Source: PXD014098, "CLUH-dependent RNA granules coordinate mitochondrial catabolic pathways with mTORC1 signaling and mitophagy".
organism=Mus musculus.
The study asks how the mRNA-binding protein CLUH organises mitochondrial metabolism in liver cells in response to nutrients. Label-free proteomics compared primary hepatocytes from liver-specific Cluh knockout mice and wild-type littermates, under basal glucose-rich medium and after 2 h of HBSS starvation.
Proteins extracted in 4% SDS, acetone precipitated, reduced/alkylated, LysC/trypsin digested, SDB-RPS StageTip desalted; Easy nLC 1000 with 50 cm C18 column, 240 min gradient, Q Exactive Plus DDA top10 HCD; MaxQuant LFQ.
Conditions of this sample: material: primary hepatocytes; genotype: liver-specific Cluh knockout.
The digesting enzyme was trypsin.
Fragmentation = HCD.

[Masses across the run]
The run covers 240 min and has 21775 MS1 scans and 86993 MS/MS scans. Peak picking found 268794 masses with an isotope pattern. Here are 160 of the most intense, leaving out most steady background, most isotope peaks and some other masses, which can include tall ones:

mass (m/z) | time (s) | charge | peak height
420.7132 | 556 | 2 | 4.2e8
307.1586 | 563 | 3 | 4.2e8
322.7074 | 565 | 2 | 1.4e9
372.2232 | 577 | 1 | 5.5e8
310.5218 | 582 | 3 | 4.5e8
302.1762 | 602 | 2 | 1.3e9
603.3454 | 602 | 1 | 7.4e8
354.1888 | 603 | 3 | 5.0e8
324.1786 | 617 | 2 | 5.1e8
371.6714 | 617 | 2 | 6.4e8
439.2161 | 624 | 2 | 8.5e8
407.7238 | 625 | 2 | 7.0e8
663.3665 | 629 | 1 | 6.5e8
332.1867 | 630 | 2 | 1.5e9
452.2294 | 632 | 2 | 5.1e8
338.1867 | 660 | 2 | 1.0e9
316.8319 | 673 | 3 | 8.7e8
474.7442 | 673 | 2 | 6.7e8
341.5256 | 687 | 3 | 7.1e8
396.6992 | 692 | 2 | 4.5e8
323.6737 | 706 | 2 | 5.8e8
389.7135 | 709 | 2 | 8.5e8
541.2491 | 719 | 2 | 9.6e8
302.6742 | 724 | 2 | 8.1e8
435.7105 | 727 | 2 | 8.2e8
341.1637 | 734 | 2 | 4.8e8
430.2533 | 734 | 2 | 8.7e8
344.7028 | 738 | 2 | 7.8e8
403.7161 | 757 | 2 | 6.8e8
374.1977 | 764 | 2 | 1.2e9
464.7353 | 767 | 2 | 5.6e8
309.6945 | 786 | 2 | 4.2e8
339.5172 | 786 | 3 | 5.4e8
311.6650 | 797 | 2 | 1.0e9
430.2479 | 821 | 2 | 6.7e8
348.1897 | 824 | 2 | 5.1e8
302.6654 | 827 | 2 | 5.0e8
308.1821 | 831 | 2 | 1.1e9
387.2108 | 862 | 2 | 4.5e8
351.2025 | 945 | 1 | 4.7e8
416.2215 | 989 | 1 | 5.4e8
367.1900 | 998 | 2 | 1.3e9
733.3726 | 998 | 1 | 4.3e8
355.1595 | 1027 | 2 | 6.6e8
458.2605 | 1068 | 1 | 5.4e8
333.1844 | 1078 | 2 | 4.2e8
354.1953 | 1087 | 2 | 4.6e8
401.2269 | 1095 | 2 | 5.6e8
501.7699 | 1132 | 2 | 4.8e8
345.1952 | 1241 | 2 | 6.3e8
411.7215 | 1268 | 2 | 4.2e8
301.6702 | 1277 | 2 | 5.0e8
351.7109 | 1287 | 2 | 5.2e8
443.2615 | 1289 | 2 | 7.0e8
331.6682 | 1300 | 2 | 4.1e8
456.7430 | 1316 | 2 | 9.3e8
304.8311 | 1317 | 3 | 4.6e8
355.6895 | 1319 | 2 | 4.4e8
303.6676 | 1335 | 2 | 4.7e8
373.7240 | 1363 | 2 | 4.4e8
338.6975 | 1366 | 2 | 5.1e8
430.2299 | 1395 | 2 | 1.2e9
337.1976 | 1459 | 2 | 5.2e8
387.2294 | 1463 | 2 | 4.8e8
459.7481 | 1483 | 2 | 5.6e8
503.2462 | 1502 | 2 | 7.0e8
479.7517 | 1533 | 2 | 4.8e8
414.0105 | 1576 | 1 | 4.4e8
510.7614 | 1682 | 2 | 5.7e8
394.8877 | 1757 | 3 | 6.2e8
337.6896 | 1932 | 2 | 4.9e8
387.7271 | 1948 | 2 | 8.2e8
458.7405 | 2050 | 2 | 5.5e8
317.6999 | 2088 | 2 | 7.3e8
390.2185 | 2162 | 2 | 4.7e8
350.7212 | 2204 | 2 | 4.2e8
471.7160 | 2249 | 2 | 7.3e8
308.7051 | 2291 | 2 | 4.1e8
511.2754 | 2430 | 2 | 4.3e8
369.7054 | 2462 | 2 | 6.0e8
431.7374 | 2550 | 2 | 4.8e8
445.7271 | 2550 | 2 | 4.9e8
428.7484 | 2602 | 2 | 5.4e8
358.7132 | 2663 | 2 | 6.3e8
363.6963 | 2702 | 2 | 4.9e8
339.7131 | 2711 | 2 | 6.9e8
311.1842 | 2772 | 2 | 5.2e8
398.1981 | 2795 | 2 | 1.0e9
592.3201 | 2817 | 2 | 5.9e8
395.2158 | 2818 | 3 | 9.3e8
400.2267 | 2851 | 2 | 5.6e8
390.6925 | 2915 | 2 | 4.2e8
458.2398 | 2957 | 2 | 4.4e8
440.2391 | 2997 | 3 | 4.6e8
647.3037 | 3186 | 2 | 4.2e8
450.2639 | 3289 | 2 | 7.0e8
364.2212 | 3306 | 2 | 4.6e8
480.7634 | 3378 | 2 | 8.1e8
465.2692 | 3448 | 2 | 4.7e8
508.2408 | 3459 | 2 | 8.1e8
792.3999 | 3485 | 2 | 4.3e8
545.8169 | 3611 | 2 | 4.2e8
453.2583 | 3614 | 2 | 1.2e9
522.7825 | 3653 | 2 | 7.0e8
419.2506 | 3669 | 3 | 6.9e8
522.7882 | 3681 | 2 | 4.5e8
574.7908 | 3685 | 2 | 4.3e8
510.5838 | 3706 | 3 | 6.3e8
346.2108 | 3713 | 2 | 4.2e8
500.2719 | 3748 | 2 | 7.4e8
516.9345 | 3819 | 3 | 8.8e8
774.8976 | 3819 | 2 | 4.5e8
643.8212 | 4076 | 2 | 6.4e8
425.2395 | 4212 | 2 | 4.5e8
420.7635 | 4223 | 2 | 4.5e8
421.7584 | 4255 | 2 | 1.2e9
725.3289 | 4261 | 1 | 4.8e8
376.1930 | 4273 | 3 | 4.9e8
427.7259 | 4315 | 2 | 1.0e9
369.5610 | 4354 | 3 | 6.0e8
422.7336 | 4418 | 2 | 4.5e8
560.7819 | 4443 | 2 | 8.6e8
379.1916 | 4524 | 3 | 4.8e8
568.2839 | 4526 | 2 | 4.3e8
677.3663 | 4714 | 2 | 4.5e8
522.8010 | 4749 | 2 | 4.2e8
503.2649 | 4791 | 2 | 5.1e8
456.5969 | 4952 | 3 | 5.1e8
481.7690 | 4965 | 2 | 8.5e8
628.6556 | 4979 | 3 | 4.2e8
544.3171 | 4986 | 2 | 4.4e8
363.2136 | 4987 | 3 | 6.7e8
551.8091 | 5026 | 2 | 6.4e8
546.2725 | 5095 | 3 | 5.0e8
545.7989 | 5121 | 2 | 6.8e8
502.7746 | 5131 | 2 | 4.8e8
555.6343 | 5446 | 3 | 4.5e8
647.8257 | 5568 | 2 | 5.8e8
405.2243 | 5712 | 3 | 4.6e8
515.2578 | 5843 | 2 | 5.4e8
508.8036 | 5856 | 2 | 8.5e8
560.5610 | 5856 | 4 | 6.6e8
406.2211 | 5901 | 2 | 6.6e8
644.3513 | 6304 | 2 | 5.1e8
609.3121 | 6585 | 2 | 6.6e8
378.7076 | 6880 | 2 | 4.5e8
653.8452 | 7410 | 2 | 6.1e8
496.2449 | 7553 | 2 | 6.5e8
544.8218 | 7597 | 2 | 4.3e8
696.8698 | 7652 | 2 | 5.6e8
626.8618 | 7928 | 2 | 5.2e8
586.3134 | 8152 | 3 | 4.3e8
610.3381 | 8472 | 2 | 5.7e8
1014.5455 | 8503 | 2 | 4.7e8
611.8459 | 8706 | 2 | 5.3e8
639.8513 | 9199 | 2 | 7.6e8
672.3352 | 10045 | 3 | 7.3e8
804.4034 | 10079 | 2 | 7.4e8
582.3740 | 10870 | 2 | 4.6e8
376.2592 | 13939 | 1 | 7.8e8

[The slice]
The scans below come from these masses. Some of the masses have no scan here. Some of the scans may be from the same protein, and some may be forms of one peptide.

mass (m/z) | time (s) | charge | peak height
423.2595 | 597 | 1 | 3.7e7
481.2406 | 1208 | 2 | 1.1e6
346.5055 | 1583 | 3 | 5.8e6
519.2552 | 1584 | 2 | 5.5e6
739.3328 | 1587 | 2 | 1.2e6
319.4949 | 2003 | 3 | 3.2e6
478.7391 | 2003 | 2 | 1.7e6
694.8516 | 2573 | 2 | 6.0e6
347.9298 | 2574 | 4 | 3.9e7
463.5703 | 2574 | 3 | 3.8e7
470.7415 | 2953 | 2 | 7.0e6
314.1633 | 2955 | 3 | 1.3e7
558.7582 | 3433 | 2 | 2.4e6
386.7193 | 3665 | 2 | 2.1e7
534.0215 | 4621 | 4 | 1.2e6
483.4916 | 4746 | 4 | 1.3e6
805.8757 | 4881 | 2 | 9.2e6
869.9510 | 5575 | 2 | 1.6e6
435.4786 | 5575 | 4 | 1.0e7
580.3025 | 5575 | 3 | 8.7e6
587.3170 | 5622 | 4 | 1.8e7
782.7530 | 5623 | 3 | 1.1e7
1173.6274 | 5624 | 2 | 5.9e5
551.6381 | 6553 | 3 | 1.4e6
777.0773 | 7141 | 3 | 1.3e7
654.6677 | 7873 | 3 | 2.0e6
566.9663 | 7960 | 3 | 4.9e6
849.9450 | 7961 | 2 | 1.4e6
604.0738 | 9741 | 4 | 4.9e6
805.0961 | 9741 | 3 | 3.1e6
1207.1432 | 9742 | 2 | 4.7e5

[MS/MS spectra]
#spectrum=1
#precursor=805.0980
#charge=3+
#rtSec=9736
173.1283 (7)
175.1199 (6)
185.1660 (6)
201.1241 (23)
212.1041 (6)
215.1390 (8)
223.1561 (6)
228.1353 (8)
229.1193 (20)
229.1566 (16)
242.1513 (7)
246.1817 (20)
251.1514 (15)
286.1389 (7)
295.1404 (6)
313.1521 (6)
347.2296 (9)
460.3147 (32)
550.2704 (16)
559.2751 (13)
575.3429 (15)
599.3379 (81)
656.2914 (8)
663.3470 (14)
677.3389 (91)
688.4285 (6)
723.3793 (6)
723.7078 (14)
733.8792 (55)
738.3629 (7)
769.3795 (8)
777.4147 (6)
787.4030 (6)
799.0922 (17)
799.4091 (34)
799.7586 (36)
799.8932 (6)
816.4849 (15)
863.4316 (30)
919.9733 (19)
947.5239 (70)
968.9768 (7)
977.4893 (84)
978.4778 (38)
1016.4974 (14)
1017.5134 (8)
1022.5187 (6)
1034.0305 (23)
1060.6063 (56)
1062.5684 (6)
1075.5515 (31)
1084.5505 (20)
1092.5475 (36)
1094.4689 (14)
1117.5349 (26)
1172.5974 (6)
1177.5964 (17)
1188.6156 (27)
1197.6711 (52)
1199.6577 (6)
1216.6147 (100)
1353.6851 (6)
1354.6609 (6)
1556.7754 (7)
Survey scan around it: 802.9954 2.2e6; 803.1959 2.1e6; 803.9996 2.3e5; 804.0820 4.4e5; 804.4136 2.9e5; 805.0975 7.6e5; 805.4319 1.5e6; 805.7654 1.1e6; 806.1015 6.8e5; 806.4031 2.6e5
Plausible peptides: {"AWYREVPNTVHLMQLDITVK": "99%"}
From: NADH dehydrogenase [ubiquinone] 1 alpha subcomplex subunit 6 (Ndufa6, Q9CQZ5)
Marked peaks:
246.18: y2 +VK
347.23: y3 +T
460.31: y4 +I
575.34: y5 +D
688.43: y6 +L
816.48: y7 +Q
947.52: y8 +M
1060.61: y9 +L
1197.67: y10 +H
599.34: y10(2+)
1016.50: b8
1117.53: b9 +T
559.28: b9(2+)
1216.61: b10 +V
1353.69: b11 +H
677.34: b11(2+)
733.88: b12(2+) +L
799.41: b13(2+) +M
863.43: b14(2+) +Q
919.97: b15(2+) +L
977.49: b16(2+) +D
1034.03: b17(2+) +I
1084.55: b18(2+) +T
229.16: y2-NH3
550.27: b9-H2O(2+)
968.98: b16-NH3(2+)
1075.55: b18-H2O(2+)
1188.62: a10
799.09: precursor-H2O(3+)
173.13: int. TV-CO
201.12: int. TV
212.10: int. PN
215.14: int. IT
223.16: int. HL-CO
229.12: int. EV
242.15: int. QL
251.15: int. HL
295.14: int. PNT-H2O
313.15: int. PNT

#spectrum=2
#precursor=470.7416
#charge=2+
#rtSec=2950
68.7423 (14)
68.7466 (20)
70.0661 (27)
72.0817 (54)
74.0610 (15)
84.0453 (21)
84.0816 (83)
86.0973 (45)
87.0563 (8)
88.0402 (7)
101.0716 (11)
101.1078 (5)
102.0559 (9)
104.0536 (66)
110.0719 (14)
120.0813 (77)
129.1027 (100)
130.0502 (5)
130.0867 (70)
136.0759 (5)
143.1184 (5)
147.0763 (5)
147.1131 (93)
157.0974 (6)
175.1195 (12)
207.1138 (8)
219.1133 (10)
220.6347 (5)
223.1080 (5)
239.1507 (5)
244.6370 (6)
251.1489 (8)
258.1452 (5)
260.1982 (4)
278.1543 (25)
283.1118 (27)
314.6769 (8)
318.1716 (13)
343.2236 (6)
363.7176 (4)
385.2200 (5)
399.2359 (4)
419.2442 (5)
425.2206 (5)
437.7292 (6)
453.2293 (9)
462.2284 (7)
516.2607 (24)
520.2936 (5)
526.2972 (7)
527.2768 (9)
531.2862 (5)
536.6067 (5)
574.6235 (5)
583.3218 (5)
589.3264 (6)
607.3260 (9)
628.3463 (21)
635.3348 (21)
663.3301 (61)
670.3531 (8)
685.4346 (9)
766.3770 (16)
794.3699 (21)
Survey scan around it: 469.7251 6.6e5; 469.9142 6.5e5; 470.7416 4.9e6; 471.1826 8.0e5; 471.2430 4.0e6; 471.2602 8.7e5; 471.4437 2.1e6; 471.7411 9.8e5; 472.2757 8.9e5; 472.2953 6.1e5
Plausible peptides: {"VREMFMK": "95%"}
From: NADH dehydrogenase [ubiquinone] 1 alpha subcomplex subunit 6 (Ndufa6, Q9CQZ5)
Marked peaks:
147.11: y1 +K
278.15: y2 +M
425.22: y3 +F
385.22: b3 +VRE
516.26: b4 +M
663.33: b5 +F
794.37: b6 +M
129.10: y1-H2O
130.09: y1-NH3
239.15: b2-NH3
635.33: a5
766.38: a6
462.23: precursor-NH3(2+)
72.08: immonium V
84.05: immonium E-H2O
84.08: immonium K-NH3
101.11: immonium K
102.06: immonium E
104.05: immonium M
120.08: immonium F

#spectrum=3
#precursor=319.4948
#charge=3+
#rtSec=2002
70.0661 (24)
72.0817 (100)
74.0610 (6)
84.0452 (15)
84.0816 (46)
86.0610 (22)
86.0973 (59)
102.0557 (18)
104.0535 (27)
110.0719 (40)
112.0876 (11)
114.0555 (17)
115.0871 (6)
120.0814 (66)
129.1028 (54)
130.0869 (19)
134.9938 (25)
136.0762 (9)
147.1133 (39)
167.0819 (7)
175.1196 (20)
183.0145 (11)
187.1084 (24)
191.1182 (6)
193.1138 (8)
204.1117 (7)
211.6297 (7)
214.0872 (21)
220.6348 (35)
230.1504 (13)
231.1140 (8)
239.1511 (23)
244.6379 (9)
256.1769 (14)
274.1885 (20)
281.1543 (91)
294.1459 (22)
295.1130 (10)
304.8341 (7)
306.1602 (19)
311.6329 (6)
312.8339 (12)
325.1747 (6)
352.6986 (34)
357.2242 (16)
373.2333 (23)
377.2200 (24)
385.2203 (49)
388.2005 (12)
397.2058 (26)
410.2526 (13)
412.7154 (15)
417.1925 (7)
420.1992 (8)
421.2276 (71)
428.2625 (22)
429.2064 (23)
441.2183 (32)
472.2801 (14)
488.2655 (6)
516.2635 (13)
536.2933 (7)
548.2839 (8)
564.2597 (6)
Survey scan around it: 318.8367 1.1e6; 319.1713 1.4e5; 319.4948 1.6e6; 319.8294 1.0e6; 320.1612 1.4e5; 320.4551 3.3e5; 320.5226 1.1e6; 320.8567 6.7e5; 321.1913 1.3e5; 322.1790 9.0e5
Compared with scan 2, this peptide measures about 15.99 Da heavier. Shared peaks include that scan's b3, b4 and y1. Moved by the same mass: scan 2's y2 to 294.15, y3 to 441.22.
Plausible peptides: {"VREMFM[Oxidation]K": "99%"}
From: NADH dehydrogenase [ubiquinone] 1 alpha subcomplex subunit 6 (Ndufa6, Q9CQZ5)
Marked peaks:
147.11: y1 +K
74.06: y1(2+)
294.15: y2 +M[Oxidation]
441.22: y3 +F
429.21: y6(2+) +REM
256.18: b2 +VR
385.22: b3 +E
193.11: b3(2+)
516.26: b4 +M
129.10: y1-H2O
130.09: y1-NH3
230.15: y2-CH4SO
377.22: y3-CH4SO
397.21: y6-CH4SO(2+)
420.20: y6-H2O(2+)
239.15: b2-NH3
357.22: a3
488.27: a4
417.19: int. REM
564.26: int. REMF
72.08: immonium V
84.05: immonium E-H2O
84.08: immonium K-NH3
102.06: immonium E
104.05: immonium M
112.09: immonium R-NH3
120.08: immonium F

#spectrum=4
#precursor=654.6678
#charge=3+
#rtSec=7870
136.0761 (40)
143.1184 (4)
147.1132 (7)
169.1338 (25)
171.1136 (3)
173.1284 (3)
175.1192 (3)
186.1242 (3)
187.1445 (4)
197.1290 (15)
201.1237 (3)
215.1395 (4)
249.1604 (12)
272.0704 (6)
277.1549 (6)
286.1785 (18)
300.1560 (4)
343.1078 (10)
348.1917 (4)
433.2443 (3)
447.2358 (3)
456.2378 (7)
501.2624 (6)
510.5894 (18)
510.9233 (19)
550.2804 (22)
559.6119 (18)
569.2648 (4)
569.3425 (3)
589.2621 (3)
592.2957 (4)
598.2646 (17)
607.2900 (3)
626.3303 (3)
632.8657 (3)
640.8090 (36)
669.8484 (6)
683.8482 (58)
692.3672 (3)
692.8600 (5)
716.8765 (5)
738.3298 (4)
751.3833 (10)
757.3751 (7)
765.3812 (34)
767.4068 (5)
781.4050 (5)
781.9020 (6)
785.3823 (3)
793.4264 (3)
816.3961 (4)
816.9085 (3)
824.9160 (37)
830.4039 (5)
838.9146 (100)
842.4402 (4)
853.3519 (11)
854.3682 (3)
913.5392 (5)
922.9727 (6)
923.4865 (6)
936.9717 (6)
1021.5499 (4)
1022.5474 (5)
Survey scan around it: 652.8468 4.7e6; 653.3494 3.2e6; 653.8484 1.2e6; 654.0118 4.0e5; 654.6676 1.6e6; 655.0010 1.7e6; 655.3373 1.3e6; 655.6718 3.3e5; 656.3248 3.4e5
Plausible peptides: {"DEGIYRERLPHYFPVA": "90%"}
From: ADP-ribose glycohydrolase MACROD1 (Macrod1, Q922B1)
Marked peaks:
286.18: y3 +PVA
433.24: y4 +F
683.85: b11(2+)
765.38: b12(2+) +Y
838.91: b13(2+) +F
936.97: b15(2+) +PV
171.11: y2-H2O
300.16: int. EGI
136.08: immonium Y

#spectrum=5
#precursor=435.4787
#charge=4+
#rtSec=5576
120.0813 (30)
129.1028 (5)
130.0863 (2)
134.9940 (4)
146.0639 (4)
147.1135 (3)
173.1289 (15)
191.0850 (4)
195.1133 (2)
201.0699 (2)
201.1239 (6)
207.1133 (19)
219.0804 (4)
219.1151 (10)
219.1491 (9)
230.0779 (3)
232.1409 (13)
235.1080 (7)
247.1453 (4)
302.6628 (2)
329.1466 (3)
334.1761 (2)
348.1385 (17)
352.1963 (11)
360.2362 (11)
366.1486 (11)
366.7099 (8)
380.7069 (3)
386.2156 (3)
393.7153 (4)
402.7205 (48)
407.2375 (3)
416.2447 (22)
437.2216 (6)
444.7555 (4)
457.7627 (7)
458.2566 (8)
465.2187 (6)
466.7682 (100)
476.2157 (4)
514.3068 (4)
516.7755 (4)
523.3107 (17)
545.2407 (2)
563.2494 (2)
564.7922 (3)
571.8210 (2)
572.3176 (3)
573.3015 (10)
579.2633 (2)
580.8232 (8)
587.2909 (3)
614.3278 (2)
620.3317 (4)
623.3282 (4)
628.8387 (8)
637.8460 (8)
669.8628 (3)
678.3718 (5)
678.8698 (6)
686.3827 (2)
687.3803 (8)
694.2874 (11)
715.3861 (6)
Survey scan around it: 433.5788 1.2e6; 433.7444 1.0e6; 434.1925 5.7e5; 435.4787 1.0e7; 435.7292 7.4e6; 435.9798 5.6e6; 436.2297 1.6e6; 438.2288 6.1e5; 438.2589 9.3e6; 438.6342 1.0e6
Plausible peptides: {"MSFVNDLTVTRDGRK": "99%"}
From: Adipocyte plasma membrane-associated protein (Apmap, Q9D7N9)
Marked peaks:
147.11: y1 +K
360.24: y3 +GR
366.71: y6(2+) +TRD
416.24: y7(2+) +V
466.77: y8(2+) +T
523.31: y9(2+) +L
580.82: y10(2+) +D
637.85: y11(2+) +N
687.38: y12(2+) +V
402.72: y14(4+) +SF
219.08: b2 +MS
366.15: b3 +F
465.22: b4 +V
579.26: b5 +N
694.29: b6 +D
129.10: y1-H2O
130.09: y1-NH3
715.39: y6-NH3
407.24: y7-H2O(2+)
457.76: y8-H2O(2+)
458.26: y8-NH3(2+)
514.31: y9-H2O(2+)
571.82: y10-H2O(2+)
628.84: y11-H2O(2+)
678.37: y12-H2O(2+)
678.87: y12-NH3(2+)
201.07: b2-H2O
348.14: b3-H2O
191.09: a2
437.22: a4
173.13: int. TV-CO
201.12: int. TV
207.11: int. SF-CO
219.15: int. FV-CO
230.08: int. ND
235.11: int. SF
247.15: int. FV
329.15: int. VND
334.18: int. SFV
476.22: int. FVND
120.08: immonium F
572.32: y10-H2O(2+) iso1

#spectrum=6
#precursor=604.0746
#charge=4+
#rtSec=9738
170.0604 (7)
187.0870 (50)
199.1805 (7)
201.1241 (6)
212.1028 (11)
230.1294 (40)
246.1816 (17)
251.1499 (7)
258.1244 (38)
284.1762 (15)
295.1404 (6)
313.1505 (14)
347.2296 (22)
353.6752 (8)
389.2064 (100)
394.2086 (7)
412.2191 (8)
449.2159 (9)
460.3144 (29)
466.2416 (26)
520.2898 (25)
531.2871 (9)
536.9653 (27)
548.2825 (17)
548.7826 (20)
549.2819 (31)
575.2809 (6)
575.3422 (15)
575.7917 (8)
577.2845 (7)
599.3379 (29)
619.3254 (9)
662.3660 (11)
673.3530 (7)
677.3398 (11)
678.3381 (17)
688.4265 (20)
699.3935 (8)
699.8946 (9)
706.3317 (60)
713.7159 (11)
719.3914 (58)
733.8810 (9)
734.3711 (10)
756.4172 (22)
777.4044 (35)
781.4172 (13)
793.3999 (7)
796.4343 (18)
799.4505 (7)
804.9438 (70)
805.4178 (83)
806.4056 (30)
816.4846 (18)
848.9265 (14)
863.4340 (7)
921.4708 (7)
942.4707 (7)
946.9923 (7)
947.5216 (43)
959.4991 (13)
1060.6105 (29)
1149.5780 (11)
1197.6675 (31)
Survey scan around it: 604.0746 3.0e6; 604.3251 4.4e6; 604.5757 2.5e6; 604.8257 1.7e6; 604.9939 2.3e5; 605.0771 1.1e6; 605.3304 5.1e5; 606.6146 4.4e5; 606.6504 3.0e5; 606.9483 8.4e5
Same neutral mass as scan 1, in a different charge state and at about the same time. Recurring here: scan 1's y4, y5, y6, y7, y8, y9, y10 and y10(2+).
Plausible peptides: {"AWYREVPNTVHLMQLDITVK": "99%"}
From: NADH dehydrogenase [ubiquinone] 1 alpha subcomplex subunit 6 (Ndufa6, Q9CQZ5)
Marked peaks:
246.18: y2 +VK
347.23: y3 +T
460.31: y4 +I
575.34: y5 +D
688.43: y6 +L
816.48: y7 +Q
947.52: y8 +M
1060.61: y9 +L
1197.67: y10 +H
599.34: y10(2+)
699.39: y12(2+) +TV
756.42: y13(2+) +N
804.94: y14(2+) +P
536.97: y14(3+)
719.39: y18(3+)
781.42: y19(3+) +W
258.12: b2 +AW
577.28: b4 +YR
706.33: b5 +E
677.34: b11(2+)
733.88: b12(2+) +L
863.43: b14(2+) +MQ
799.45: y7-NH3
796.43: y14-NH3(2+)
230.13: a2
678.34: a5
201.12: int. TV
212.10: int. PN
251.15: int. HL
295.14: int. PNT-H2O
313.15: int. PNT
412.22: int. VPNT
449.22: int. YRE
548.28: int. YREV
549.28: int. PNTVH
662.37: int. PNTVHL
699.89: y12(2+) iso1

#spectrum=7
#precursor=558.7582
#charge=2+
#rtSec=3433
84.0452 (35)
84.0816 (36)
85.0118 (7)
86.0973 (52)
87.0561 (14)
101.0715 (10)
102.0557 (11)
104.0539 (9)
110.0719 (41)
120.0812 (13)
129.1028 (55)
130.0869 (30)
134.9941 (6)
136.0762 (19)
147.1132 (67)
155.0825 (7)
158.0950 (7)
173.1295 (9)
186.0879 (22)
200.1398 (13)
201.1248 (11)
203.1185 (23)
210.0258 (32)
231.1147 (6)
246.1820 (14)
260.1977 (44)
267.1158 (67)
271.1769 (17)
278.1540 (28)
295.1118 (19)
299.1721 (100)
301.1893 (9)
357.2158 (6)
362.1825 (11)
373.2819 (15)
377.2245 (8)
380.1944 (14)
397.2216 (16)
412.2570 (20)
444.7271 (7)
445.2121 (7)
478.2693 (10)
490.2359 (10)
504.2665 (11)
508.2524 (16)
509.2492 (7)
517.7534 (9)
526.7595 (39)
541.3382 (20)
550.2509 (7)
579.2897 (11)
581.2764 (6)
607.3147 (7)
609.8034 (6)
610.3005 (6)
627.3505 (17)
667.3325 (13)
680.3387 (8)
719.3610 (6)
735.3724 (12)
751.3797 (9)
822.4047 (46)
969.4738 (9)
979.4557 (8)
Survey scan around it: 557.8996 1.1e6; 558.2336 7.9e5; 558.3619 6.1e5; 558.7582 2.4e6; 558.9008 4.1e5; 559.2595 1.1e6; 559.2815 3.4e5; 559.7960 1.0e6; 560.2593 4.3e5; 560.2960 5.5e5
Plausible peptides: {"M[Oxidation]FSQETVMK": "99%"}
From: Adipocyte plasma membrane-associated protein (Apmap, Q9D7N9)
Marked peaks:
147.11: y1 +K
278.15: y2 +M
377.22: y3 +V
478.27: y4 +T
607.31: y5 +E
735.37: y6 +Q
822.40: y7 +S
969.47: y8 +F
295.11: b2 +M[Oxidation]F
129.10: y1-H2O
130.09: y1-NH3
231.11: b2-CH4SO
267.12: a2
526.76: precursor-CH4SO(2+)
550.25: precursor-NH3(2+)
84.05: immonium E-H2O
84.08: immonium K-NH3
101.07: immonium Q
102.06: immonium E
104.05: immonium M
120.08: immonium F

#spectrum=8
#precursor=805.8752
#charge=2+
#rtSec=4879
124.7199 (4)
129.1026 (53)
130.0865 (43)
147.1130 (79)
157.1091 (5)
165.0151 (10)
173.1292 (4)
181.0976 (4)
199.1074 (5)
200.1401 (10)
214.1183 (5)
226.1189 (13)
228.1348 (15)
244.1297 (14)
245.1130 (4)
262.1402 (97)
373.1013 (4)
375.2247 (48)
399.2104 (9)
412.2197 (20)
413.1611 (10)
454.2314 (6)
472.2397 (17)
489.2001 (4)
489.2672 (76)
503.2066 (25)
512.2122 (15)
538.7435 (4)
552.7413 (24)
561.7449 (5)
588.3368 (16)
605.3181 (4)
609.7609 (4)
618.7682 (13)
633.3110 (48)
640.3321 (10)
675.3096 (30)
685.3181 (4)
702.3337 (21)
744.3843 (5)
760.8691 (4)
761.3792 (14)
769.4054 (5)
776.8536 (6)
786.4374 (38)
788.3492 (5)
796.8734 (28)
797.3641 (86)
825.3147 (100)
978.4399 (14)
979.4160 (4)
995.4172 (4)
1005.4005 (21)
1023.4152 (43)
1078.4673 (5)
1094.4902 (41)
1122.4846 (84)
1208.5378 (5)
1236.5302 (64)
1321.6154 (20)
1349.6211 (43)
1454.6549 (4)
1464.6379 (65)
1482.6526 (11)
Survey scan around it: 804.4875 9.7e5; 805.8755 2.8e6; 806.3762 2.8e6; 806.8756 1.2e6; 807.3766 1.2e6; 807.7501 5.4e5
Plausible peptides: none found

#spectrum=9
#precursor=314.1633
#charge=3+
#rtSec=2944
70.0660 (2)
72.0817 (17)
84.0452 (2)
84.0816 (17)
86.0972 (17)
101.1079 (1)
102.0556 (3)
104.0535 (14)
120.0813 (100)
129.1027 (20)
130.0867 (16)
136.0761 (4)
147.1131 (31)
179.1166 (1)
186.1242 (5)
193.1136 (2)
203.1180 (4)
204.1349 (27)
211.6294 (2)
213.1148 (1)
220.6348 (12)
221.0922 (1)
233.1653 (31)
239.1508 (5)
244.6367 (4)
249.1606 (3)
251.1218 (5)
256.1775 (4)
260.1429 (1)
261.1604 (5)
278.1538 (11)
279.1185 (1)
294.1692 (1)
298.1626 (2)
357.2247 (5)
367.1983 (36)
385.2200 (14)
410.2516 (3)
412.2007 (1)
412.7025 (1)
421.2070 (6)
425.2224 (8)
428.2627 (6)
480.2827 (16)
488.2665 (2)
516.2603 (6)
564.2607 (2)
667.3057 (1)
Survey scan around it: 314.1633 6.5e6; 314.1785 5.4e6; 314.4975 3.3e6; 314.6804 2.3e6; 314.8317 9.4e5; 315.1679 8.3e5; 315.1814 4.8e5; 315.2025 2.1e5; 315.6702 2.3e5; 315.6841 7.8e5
Same neutral mass as scan 2, at another charge and at about the same time. Recurring here: scan 2's b3, b4, y1, y2 and y3.
Plausible peptides: {"VREMFMK": "99%"}
From: NADH dehydrogenase [ubiquinone] 1 alpha subcomplex subunit 6 (Ndufa6, Q9CQZ5)
Marked peaks:
147.11: y1 +K
278.15: y2 +M
425.22: y3 +F
213.11: y3(2+)
421.21: y6(2+) +REM
256.18: b2 +VR
385.22: b3 +E
193.11: b3(2+)
516.26: b4 +M
129.10: y1-H2O
130.09: y1-NH3
260.14: y2-H2O
412.20: y6-H2O(2+)
239.15: b2-NH3
357.22: a3
488.27: a4
251.12: int. MF-CO
279.12: int. MF
564.26: int. REMF
72.08: immonium V
84.05: immonium E-H2O
84.08: immonium K-NH3
101.11: immonium K
102.06: immonium E
104.05: immonium M
120.08: immonium F
412.70: y6-H2O(2+) iso1

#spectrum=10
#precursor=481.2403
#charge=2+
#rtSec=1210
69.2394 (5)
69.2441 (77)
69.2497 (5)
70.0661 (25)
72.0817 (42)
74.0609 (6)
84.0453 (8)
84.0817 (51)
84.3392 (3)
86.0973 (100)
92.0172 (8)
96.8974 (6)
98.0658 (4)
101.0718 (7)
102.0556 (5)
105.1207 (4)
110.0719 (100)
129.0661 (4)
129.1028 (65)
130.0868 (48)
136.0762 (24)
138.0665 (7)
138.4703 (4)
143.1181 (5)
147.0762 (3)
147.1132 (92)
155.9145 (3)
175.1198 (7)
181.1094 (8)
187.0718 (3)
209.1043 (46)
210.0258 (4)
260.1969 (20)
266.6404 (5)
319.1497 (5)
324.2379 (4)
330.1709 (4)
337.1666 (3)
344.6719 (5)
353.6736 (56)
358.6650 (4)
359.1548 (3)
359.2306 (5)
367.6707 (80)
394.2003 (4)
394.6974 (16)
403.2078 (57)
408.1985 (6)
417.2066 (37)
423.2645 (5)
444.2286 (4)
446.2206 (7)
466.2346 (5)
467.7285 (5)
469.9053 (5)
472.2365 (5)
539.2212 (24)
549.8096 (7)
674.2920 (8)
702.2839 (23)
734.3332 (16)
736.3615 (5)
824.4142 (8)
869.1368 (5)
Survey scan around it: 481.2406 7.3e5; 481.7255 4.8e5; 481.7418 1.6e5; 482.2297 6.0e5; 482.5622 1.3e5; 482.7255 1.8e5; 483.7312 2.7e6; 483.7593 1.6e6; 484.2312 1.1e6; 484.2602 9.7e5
Plausible peptides: {"HAQSDYLK": "99%"}
From: Syntaxin-16 (Stx16, Q8BVI5)
Marked peaks:
147.11: y1 +K
260.20: y2 +L
423.26: y3 +Y
824.41: y7
209.10: b2 +HA
337.17: b3 +Q
539.22: b5 +SD
702.28: b6 +Y
129.10: y1-H2O
130.09: y1-NH3
736.36: y6-NH3
319.15: b3-H2O
181.11: a2
674.29: a6
472.24: precursor-H2O(2+)
84.05: immonium Q-NH3
84.08: immonium K-NH3
86.10: immonium L/I
101.07: immonium Q
110.07: immonium H
136.08: immonium Y

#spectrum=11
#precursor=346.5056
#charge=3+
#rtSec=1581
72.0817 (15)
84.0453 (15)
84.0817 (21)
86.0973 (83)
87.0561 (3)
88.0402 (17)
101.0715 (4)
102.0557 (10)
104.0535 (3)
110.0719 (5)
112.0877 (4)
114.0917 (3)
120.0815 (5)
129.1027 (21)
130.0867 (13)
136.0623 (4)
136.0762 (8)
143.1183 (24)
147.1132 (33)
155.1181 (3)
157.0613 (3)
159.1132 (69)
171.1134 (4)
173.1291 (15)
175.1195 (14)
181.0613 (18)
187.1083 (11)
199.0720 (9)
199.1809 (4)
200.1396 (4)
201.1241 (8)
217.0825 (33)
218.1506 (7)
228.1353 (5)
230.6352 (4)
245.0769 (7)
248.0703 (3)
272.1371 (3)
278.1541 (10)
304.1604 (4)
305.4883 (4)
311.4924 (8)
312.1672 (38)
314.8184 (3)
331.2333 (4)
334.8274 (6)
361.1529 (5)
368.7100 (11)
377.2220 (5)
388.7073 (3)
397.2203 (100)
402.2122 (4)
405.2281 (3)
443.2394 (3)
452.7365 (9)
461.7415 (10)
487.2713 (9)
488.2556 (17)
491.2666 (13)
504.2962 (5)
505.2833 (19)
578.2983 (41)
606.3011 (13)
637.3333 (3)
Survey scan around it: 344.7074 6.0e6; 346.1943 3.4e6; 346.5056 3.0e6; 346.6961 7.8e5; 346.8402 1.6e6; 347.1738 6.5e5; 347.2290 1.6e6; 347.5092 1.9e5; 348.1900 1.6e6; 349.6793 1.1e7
Plausible peptides: {"DEGIYRER": "99%"}
From: ADP-ribose glycohydrolase MACROD1 (Macrod1, Q922B1)
Marked peaks:
175.12: y1 +R
304.16: y2 +E
230.64: y3(2+) +R
312.17: y4(2+) +Y
368.71: y5(2+) +I
397.22: y6(2+) +G
461.74: y7(2+) +E
245.08: b2 +DE
443.24: y3-NH3
606.30: y4-NH3
388.71: y6-NH3(2+)
452.74: y7-H2O(2+)
88.04: a1
217.08: a2
143.12: int. GI-CO
171.11: int. GI
84.05: immonium E-H2O
86.10: immonium L/I
102.06: immonium E
112.09: immonium R-NH3
136.08: immonium Y

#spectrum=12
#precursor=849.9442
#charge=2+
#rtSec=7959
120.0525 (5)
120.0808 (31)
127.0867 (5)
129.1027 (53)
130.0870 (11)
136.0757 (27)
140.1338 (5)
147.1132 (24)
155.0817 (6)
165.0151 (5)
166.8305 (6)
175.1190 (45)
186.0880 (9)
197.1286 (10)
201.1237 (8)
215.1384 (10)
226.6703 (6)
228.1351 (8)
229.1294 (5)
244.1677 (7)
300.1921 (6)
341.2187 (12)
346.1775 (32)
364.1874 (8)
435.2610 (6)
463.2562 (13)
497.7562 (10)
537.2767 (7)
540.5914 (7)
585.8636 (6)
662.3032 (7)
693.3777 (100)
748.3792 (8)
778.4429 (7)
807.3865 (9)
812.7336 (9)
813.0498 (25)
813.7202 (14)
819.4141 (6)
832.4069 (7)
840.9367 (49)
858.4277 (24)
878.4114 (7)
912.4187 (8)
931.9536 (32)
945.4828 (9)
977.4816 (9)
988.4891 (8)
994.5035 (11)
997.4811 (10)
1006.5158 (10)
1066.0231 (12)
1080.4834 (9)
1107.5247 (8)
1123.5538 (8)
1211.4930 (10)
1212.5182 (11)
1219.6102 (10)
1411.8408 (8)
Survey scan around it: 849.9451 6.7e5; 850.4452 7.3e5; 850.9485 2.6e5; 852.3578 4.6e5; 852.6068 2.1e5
Plausible peptides: {"YSLVLEVSDSGAFRR": "90%"}
From: Adipocyte plasma membrane-associated protein (Apmap, Q9D7N9)
Marked peaks:
175.12: y1 +R
693.38: y6
994.50: y9 +VSD
497.76: y9(2+)
1123.55: y10 +E
364.19: b3 +YSL
463.26: b4 +V
1006.52: b9
878.41: y8-NH3
977.48: y9-NH3
1219.61: y11-NH3
346.18: b3-H2O
988.49: b9-H2O
435.26: a4
840.94: precursor-H2O(2+)
201.12: int. SL
300.19: int. SLV
120.08: immonium F
136.08: immonium Y

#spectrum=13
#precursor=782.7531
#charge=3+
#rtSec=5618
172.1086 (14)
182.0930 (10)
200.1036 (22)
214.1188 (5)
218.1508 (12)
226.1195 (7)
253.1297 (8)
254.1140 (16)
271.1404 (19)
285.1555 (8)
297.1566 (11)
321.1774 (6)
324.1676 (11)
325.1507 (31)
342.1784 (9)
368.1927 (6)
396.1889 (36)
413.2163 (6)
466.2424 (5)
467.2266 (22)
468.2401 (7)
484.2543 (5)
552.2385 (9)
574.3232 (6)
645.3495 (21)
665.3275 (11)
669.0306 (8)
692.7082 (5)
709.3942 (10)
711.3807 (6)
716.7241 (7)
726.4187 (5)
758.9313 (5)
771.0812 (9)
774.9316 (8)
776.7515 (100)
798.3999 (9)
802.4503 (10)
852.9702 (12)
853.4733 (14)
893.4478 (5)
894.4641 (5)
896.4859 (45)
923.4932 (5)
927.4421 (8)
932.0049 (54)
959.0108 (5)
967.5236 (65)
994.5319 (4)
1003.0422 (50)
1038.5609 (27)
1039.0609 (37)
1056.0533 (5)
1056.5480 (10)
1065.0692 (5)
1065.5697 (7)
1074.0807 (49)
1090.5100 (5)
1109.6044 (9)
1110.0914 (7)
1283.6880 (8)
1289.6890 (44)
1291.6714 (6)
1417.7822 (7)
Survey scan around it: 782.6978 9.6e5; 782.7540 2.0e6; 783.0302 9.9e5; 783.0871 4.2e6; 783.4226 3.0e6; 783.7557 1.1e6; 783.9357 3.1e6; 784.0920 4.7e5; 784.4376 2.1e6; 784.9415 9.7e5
Plausible peptides: {"QAAAAAASTSVKPIFSRDLNEAK": "99%"}
From: NADH dehydrogenase [ubiquinone] 1 alpha subcomplex subunit 6 (Ndufa6, Q9CQZ5)
Marked peaks:
218.15: y2 +AK
574.32: y5 +LNE
1289.69: y11
645.35: y11(2+)
1417.78: y12 +K
709.39: y12(2+)
758.93: y13(2+) +V
802.45: y14(2+) +S
852.97: y15(2+) +T
896.49: y16(2+) +S
932.00: y17(2+) +A
967.52: y18(2+) +A
1003.04: y19(2+) +A
1038.56: y20(2+) +A
692.71: y20(3+)
1074.08: y21(2+) +A
1109.60: y22(2+) +A
200.10: b2 +QA
271.14: b3 +A
342.18: b4 +A
413.22: b5 +A
484.25: b6 +A
923.49: y17-NH3(2+)
959.01: y18-NH3(2+)
994.53: y19-NH3(2+)
1065.57: y21-NH3(2+)
182.09: b2-H2O
253.13: b3-H2O
254.11: b3-NH3
324.17: b4-H2O
325.15: b4-NH3
396.19: b5-NH3
466.24: b6-H2O
467.23: b6-NH3
1056.05: b21-H2O(2+)
1056.55: b21-NH3(2+)
172.11: a2
776.75: precursor-H2O(3+)
214.12: int. AAA
285.16: int. AAAA
853.47: y15(2+) iso1
1039.06: y20(2+) iso1

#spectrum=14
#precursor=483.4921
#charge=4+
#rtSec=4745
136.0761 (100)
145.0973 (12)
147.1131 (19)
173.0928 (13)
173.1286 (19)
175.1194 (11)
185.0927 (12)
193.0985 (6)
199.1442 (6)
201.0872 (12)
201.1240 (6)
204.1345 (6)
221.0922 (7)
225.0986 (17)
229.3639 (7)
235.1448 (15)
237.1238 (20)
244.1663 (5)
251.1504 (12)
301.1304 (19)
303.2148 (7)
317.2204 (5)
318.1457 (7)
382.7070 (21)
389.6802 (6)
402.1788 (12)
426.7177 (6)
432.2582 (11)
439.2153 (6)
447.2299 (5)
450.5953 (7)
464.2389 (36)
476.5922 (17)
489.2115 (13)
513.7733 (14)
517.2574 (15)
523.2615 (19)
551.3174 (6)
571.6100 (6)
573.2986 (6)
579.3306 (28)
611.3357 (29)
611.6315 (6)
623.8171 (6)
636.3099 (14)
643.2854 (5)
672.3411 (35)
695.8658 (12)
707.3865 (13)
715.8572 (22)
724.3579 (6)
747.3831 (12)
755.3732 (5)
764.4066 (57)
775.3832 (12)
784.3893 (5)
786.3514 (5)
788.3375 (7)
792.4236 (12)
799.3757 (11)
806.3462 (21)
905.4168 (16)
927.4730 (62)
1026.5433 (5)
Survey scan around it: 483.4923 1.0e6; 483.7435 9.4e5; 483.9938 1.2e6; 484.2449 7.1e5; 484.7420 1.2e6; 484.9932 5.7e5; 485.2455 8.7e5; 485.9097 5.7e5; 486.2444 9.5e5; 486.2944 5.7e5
Plausible peptides: {"VTYHSPGYVYGQFERK": "99%"}
From: Envelope protein (Q61877)
Marked peaks:
147.11: y1 +K
303.21: y2 +R
432.26: y3 +E
579.33: y4 +F
707.39: y5 +Q
764.41: y6 +G
382.71: y6(2+)
927.47: y7 +Y
464.24: y7(2+)
1026.54: y8 +V
513.77: y8(2+)
623.82: y10(2+) +GY
672.34: y11(2+) +P
715.86: y12(2+) +S
784.39: y13(2+) +H
523.26: y13(3+)
201.12: b2 +VT
905.42: b8
747.38: y6-NH3
775.38: y13-H2O(2+)
173.13: a2
185.09: int. SP
193.10: int. GY-CO
221.09: int. GY
225.10: int. HS
301.13: int. YH
318.15: int. PGY
402.18: int. TYH
489.21: int. TYHS
136.08: immonium Y

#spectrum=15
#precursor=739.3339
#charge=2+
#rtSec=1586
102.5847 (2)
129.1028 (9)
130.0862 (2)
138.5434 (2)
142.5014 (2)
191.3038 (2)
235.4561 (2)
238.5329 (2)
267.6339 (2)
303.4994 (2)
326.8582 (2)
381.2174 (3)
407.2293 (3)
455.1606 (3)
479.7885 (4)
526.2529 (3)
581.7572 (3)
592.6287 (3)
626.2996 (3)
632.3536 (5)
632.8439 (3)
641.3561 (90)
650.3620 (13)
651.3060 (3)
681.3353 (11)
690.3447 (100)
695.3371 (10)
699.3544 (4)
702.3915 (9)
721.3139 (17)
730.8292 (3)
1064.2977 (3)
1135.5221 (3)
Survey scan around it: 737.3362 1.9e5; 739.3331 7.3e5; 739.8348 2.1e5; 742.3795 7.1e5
Plausible peptides: no confident match

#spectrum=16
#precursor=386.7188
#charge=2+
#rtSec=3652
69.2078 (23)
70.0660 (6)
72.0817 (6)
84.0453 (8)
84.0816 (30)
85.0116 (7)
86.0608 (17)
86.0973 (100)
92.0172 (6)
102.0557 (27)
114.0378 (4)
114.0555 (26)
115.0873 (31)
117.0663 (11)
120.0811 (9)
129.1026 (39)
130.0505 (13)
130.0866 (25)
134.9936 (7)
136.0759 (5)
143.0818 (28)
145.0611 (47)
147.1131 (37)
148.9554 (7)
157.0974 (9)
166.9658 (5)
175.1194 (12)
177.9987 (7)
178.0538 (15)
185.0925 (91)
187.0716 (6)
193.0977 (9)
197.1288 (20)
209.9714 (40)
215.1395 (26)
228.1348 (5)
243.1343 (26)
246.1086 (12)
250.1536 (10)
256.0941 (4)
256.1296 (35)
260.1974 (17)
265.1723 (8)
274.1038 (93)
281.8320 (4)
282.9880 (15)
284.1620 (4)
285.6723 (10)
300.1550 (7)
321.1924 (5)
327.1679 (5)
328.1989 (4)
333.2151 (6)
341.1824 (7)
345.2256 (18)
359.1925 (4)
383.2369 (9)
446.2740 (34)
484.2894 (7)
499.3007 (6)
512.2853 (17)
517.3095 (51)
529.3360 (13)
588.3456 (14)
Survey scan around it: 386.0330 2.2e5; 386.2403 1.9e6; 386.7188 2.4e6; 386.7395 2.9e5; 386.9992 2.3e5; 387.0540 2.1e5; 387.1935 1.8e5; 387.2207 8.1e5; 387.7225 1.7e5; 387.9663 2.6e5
Plausible peptides: {"[Acetyl]-AAAATGLR": "80%", "anything else": "20%"}
From: NADH dehydrogenase [ubiquinone] 1 alpha subcomplex subunit 6 (Ndufa6, Q9CQZ5), if the peptide is right
Marked peaks:
175.12: y1 +R
345.23: y3 +GL
446.27: y4 +T
517.31: y5 +A
588.35: y6 +A
114.06: b1 +[Acetyl]-A
185.09: b2 +A
256.13: b3 +A
327.17: b4 +A
328.20: y3-NH3
499.30: y5-H2O
250.15: y5-H2O(2+)
285.67: y6-H2O(2+)
321.19: y7-H2O(2+)
86.06: a1
157.10: a2
228.13: a3
86.10: immonium L/I

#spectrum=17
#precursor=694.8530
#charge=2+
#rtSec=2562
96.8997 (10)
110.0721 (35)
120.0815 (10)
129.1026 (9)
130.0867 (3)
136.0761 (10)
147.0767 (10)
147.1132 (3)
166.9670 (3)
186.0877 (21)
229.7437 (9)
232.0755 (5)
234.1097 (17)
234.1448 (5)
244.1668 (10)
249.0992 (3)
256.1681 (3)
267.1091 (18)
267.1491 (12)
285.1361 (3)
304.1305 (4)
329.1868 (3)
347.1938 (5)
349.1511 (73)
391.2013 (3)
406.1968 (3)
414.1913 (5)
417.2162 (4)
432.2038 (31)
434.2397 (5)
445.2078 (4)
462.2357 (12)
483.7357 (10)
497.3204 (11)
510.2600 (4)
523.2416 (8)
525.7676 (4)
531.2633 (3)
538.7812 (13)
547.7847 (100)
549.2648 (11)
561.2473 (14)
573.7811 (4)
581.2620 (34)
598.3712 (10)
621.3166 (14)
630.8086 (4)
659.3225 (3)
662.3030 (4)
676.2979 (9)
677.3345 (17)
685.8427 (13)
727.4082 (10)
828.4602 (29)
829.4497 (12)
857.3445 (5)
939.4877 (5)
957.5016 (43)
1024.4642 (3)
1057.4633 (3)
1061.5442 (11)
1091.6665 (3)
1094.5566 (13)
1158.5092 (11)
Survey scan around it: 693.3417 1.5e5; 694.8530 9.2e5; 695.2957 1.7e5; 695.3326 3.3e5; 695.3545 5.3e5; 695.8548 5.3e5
Plausible peptides: {"FFHETETPRPK": "99%"}
From: NADH dehydrogenase [ubiquinone] 1 alpha subcomplex subunit 6 (Ndufa6, Q9CQZ5)
Marked peaks:
147.11: y1 +K
244.17: y2 +P
497.32: y4 +PR
598.37: y5 +T
727.41: y6 +E
828.46: y7 +T
957.50: y8 +E
1094.56: y9 +H
547.78: y9(2+)
621.32: y10(2+) +F
432.20: b3 +FFH
561.25: b4 +E
129.10: y1-H2O
130.09: y1-NH3
939.49: y8-H2O
538.78: y9-H2O(2+)
414.19: b3-H2O
267.15: a2
685.84: precursor-H2O(2+)
249.10: int. HE-H2O
267.11: int. HE
285.14: int. FH
110.07: immonium H
120.08: immonium F

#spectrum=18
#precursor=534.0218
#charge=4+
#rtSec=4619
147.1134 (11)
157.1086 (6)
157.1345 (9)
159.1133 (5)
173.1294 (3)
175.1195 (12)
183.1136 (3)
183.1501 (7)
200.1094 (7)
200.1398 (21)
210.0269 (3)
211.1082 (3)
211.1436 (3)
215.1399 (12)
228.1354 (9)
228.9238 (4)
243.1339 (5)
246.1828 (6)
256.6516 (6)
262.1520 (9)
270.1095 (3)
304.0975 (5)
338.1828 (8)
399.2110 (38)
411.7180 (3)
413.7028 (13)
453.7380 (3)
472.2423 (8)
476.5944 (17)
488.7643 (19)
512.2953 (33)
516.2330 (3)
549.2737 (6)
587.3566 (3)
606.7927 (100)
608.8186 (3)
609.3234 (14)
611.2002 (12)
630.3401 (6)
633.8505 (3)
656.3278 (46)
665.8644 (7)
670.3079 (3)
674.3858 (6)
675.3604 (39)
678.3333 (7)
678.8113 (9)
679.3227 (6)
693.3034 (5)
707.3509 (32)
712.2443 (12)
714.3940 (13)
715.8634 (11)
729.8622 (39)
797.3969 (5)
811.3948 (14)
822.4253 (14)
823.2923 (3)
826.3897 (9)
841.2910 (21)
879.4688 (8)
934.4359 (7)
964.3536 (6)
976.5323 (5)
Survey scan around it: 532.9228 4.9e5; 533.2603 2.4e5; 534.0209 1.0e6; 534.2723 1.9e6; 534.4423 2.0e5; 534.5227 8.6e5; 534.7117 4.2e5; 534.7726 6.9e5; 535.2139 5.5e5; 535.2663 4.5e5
Plausible peptides: {"AGVSVPHDSPHQVFNVTWR": "90%"}
From: Envelope protein (Q61877)
Marked peaks:
175.12: y1 +R
675.36: y5
338.18: y5(2+)
822.43: y6 +F
411.72: y6(2+)
228.14: b3 +AGV
606.79: b12(2+)
656.33: b13(2+) +V
729.86: b14(2+) +F
157.11: y1-H2O
630.34: b7-H2O
200.14: a3

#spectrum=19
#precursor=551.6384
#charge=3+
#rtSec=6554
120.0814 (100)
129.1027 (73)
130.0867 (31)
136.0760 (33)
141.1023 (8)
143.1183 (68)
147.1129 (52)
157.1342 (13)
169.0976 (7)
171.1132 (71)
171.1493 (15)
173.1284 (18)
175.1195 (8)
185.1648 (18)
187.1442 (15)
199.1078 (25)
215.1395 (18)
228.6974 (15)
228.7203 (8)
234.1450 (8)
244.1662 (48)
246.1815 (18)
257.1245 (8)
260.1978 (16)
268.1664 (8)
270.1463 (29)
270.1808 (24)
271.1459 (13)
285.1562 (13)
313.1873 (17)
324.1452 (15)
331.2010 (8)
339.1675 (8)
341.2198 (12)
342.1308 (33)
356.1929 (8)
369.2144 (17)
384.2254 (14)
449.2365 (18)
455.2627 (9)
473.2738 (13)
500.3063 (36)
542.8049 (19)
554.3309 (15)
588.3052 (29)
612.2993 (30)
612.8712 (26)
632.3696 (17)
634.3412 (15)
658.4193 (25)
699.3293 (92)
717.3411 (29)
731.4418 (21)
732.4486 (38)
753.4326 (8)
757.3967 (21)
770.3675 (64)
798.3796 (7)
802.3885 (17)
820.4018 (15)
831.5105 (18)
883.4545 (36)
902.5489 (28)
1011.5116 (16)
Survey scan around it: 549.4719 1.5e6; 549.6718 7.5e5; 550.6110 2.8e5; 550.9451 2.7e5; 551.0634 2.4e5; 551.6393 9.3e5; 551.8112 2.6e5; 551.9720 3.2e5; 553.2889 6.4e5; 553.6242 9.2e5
Plausible peptides: not identified

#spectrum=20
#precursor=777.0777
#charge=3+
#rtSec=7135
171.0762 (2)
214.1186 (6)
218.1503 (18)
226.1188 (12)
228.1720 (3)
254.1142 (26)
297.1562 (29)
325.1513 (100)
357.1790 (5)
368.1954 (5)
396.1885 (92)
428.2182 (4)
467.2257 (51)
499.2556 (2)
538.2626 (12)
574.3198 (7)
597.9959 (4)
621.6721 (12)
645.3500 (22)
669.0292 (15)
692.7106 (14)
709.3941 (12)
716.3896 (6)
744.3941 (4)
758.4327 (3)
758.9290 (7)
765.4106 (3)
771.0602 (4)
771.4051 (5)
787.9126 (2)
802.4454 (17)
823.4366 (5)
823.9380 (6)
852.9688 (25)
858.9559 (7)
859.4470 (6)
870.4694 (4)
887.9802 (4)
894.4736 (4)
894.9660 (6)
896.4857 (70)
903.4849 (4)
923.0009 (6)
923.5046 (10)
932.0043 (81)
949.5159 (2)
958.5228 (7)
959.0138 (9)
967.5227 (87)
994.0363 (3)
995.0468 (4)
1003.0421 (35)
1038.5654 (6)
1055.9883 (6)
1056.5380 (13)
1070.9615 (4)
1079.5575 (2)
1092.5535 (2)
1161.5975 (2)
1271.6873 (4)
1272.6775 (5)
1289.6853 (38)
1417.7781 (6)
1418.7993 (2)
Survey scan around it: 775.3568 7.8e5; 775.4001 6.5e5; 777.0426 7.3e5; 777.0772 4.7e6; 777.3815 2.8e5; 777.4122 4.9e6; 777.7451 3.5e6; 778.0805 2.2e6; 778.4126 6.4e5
Compared with scan 13, the neutral mass is about 17.03 Da lighter. Recurring here: scan 13's y14(2+), y15(2+), y16(2+), y17(2+), y18(2+), y19(2+), y20(2+) and y20(3+). Shifted by that mass: that scan's b3 to 254.11, b4 to 325.15, b5 to 396.19, b6 to 467.23.
Plausible peptides: {"[Gln->pyro-Glu]-QAAAAAASTSVKPIFSRDLNEAK": "99%"}
From: NADH dehydrogenase [ubiquinone] 1 alpha subcomplex subunit 6 (Ndufa6, Q9CQZ5)
Marked peaks:
218.15: y2 +AK
574.32: y5 +LNE
1079.56: y9
1289.69: y11 +PI
645.35: y11(2+)
1417.78: y12 +K
709.39: y12(2+)
758.93: y13(2+) +V
802.45: y14(2+) +S
852.97: y15(2+) +T
896.49: y16(2+) +S
932.00: y17(2+) +A
967.52: y18(2+) +A
1003.04: y19(2+) +A
1038.57: y20(2+) +A
692.71: y20(3+)
716.39: y21(3+) +A
254.11: b3 +[Gln->pyro-Glu]-QAA
325.15: b4 +A
396.19: b5 +A
467.23: b6 +A
538.26: b7 +A
1056.54: b21(2+)
1271.69: y11-H2O
887.98: y16-NH3(2+)
923.00: y17-H2O(2+)
958.52: y18-H2O(2+)
959.01: y18-NH3(2+)
994.04: y19-H2O(2+)
226.12: a3
297.16: a4
368.20: a5
771.41: precursor-NH3(3+)
214.12: int. AAA
228.17: int. VK
357.18: int. LNE
428.22: int. LNEA
923.50: y17-H2O(2+) iso1

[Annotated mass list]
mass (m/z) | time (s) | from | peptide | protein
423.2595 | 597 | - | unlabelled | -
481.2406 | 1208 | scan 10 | HAQSDYLK | Stx16
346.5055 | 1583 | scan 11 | DEGIYRER | Macrod1
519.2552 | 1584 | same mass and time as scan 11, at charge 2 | DEGIYRER | Macrod1
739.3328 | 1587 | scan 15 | unlabelled | -
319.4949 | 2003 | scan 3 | VREMFM[Oxidation]K | Ndufa6
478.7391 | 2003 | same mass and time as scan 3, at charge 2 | VREMFM[Oxidation]K | Ndufa6
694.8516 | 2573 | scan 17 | FFHETETPRPK | Ndufa6
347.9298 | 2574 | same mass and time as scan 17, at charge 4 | FFHETETPRPK | Ndufa6
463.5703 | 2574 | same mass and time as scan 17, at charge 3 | FFHETETPRPK | Ndufa6
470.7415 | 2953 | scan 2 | VREMFMK | Ndufa6
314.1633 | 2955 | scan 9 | VREMFMK | Ndufa6
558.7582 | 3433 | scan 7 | M[Oxidation]FSQETVMK | Apmap
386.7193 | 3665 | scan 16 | [Acetyl]-AAAATGLR (uncertain) | Ndufa6, if the peptide is right
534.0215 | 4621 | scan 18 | AGVSVPHDSPHQVFNVTWR | Envelope protein (Q61877)
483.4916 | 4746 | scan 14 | VTYHSPGYVYGQFERK | Envelope protein (Q61877)
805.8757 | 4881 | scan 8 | unlabelled | -
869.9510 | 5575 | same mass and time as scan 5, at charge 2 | MSFVNDLTVTRDGRK | Apmap
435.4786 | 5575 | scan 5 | MSFVNDLTVTRDGRK | Apmap
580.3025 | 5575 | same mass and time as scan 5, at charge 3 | MSFVNDLTVTRDGRK | Apmap
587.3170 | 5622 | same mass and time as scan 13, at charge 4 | QAAAAAASTSVKPIFSRDLNEAK | Ndufa6
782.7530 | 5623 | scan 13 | QAAAAAASTSVKPIFSRDLNEAK | Ndufa6
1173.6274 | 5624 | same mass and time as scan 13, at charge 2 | QAAAAAASTSVKPIFSRDLNEAK | Ndufa6
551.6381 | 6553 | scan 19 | unlabelled | -
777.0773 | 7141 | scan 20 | [Gln->pyro-Glu]-QAAAAAASTSVKPIFSRDLNEAK | Ndufa6
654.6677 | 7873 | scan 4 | DEGIYRERLPHYFPVA | Macrod1
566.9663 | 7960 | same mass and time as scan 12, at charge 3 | YSLVLEVSDSGAFRR | Apmap
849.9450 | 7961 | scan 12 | YSLVLEVSDSGAFRR | Apmap
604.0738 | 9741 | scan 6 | AWYREVPNTVHLMQLDITVK | Ndufa6
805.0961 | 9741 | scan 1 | AWYREVPNTVHLMQLDITVK | Ndufa6
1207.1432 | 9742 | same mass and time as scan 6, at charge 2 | AWYREVPNTVHLMQLDITVK | Ndufa6

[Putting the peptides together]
- Scans 1, 2, 3, 6, 9, 13, 17 and 20: 4 peptides of NADH dehydrogenase [ubiquinone] 1 alpha subcomplex subunit 6 (Ndufa6, Q9CQZ5). These scans cover residues 10-32, 41-60, 66-72 and 109-119 of its 131 residues. Scan 16 may belong here too.
- Scans 4 and 11: 2 peptides of ADP-ribose glycohydrolase MACROD1 (Macrod1, Q922B1). These scans cover residues 308-323 of its 323 residues.
- Scans 5, 7 and 12: 3 peptides of Adipocyte plasma membrane-associated protein (Apmap, Q9D7N9). These scans cover residues 196-210, 347-355 and 360-374 of its 415 residues.
- Scans 14 and 18: 2 peptides of Envelope protein (Q61877). These scans cover residues 29-47 and 411-426 of its 632 residues.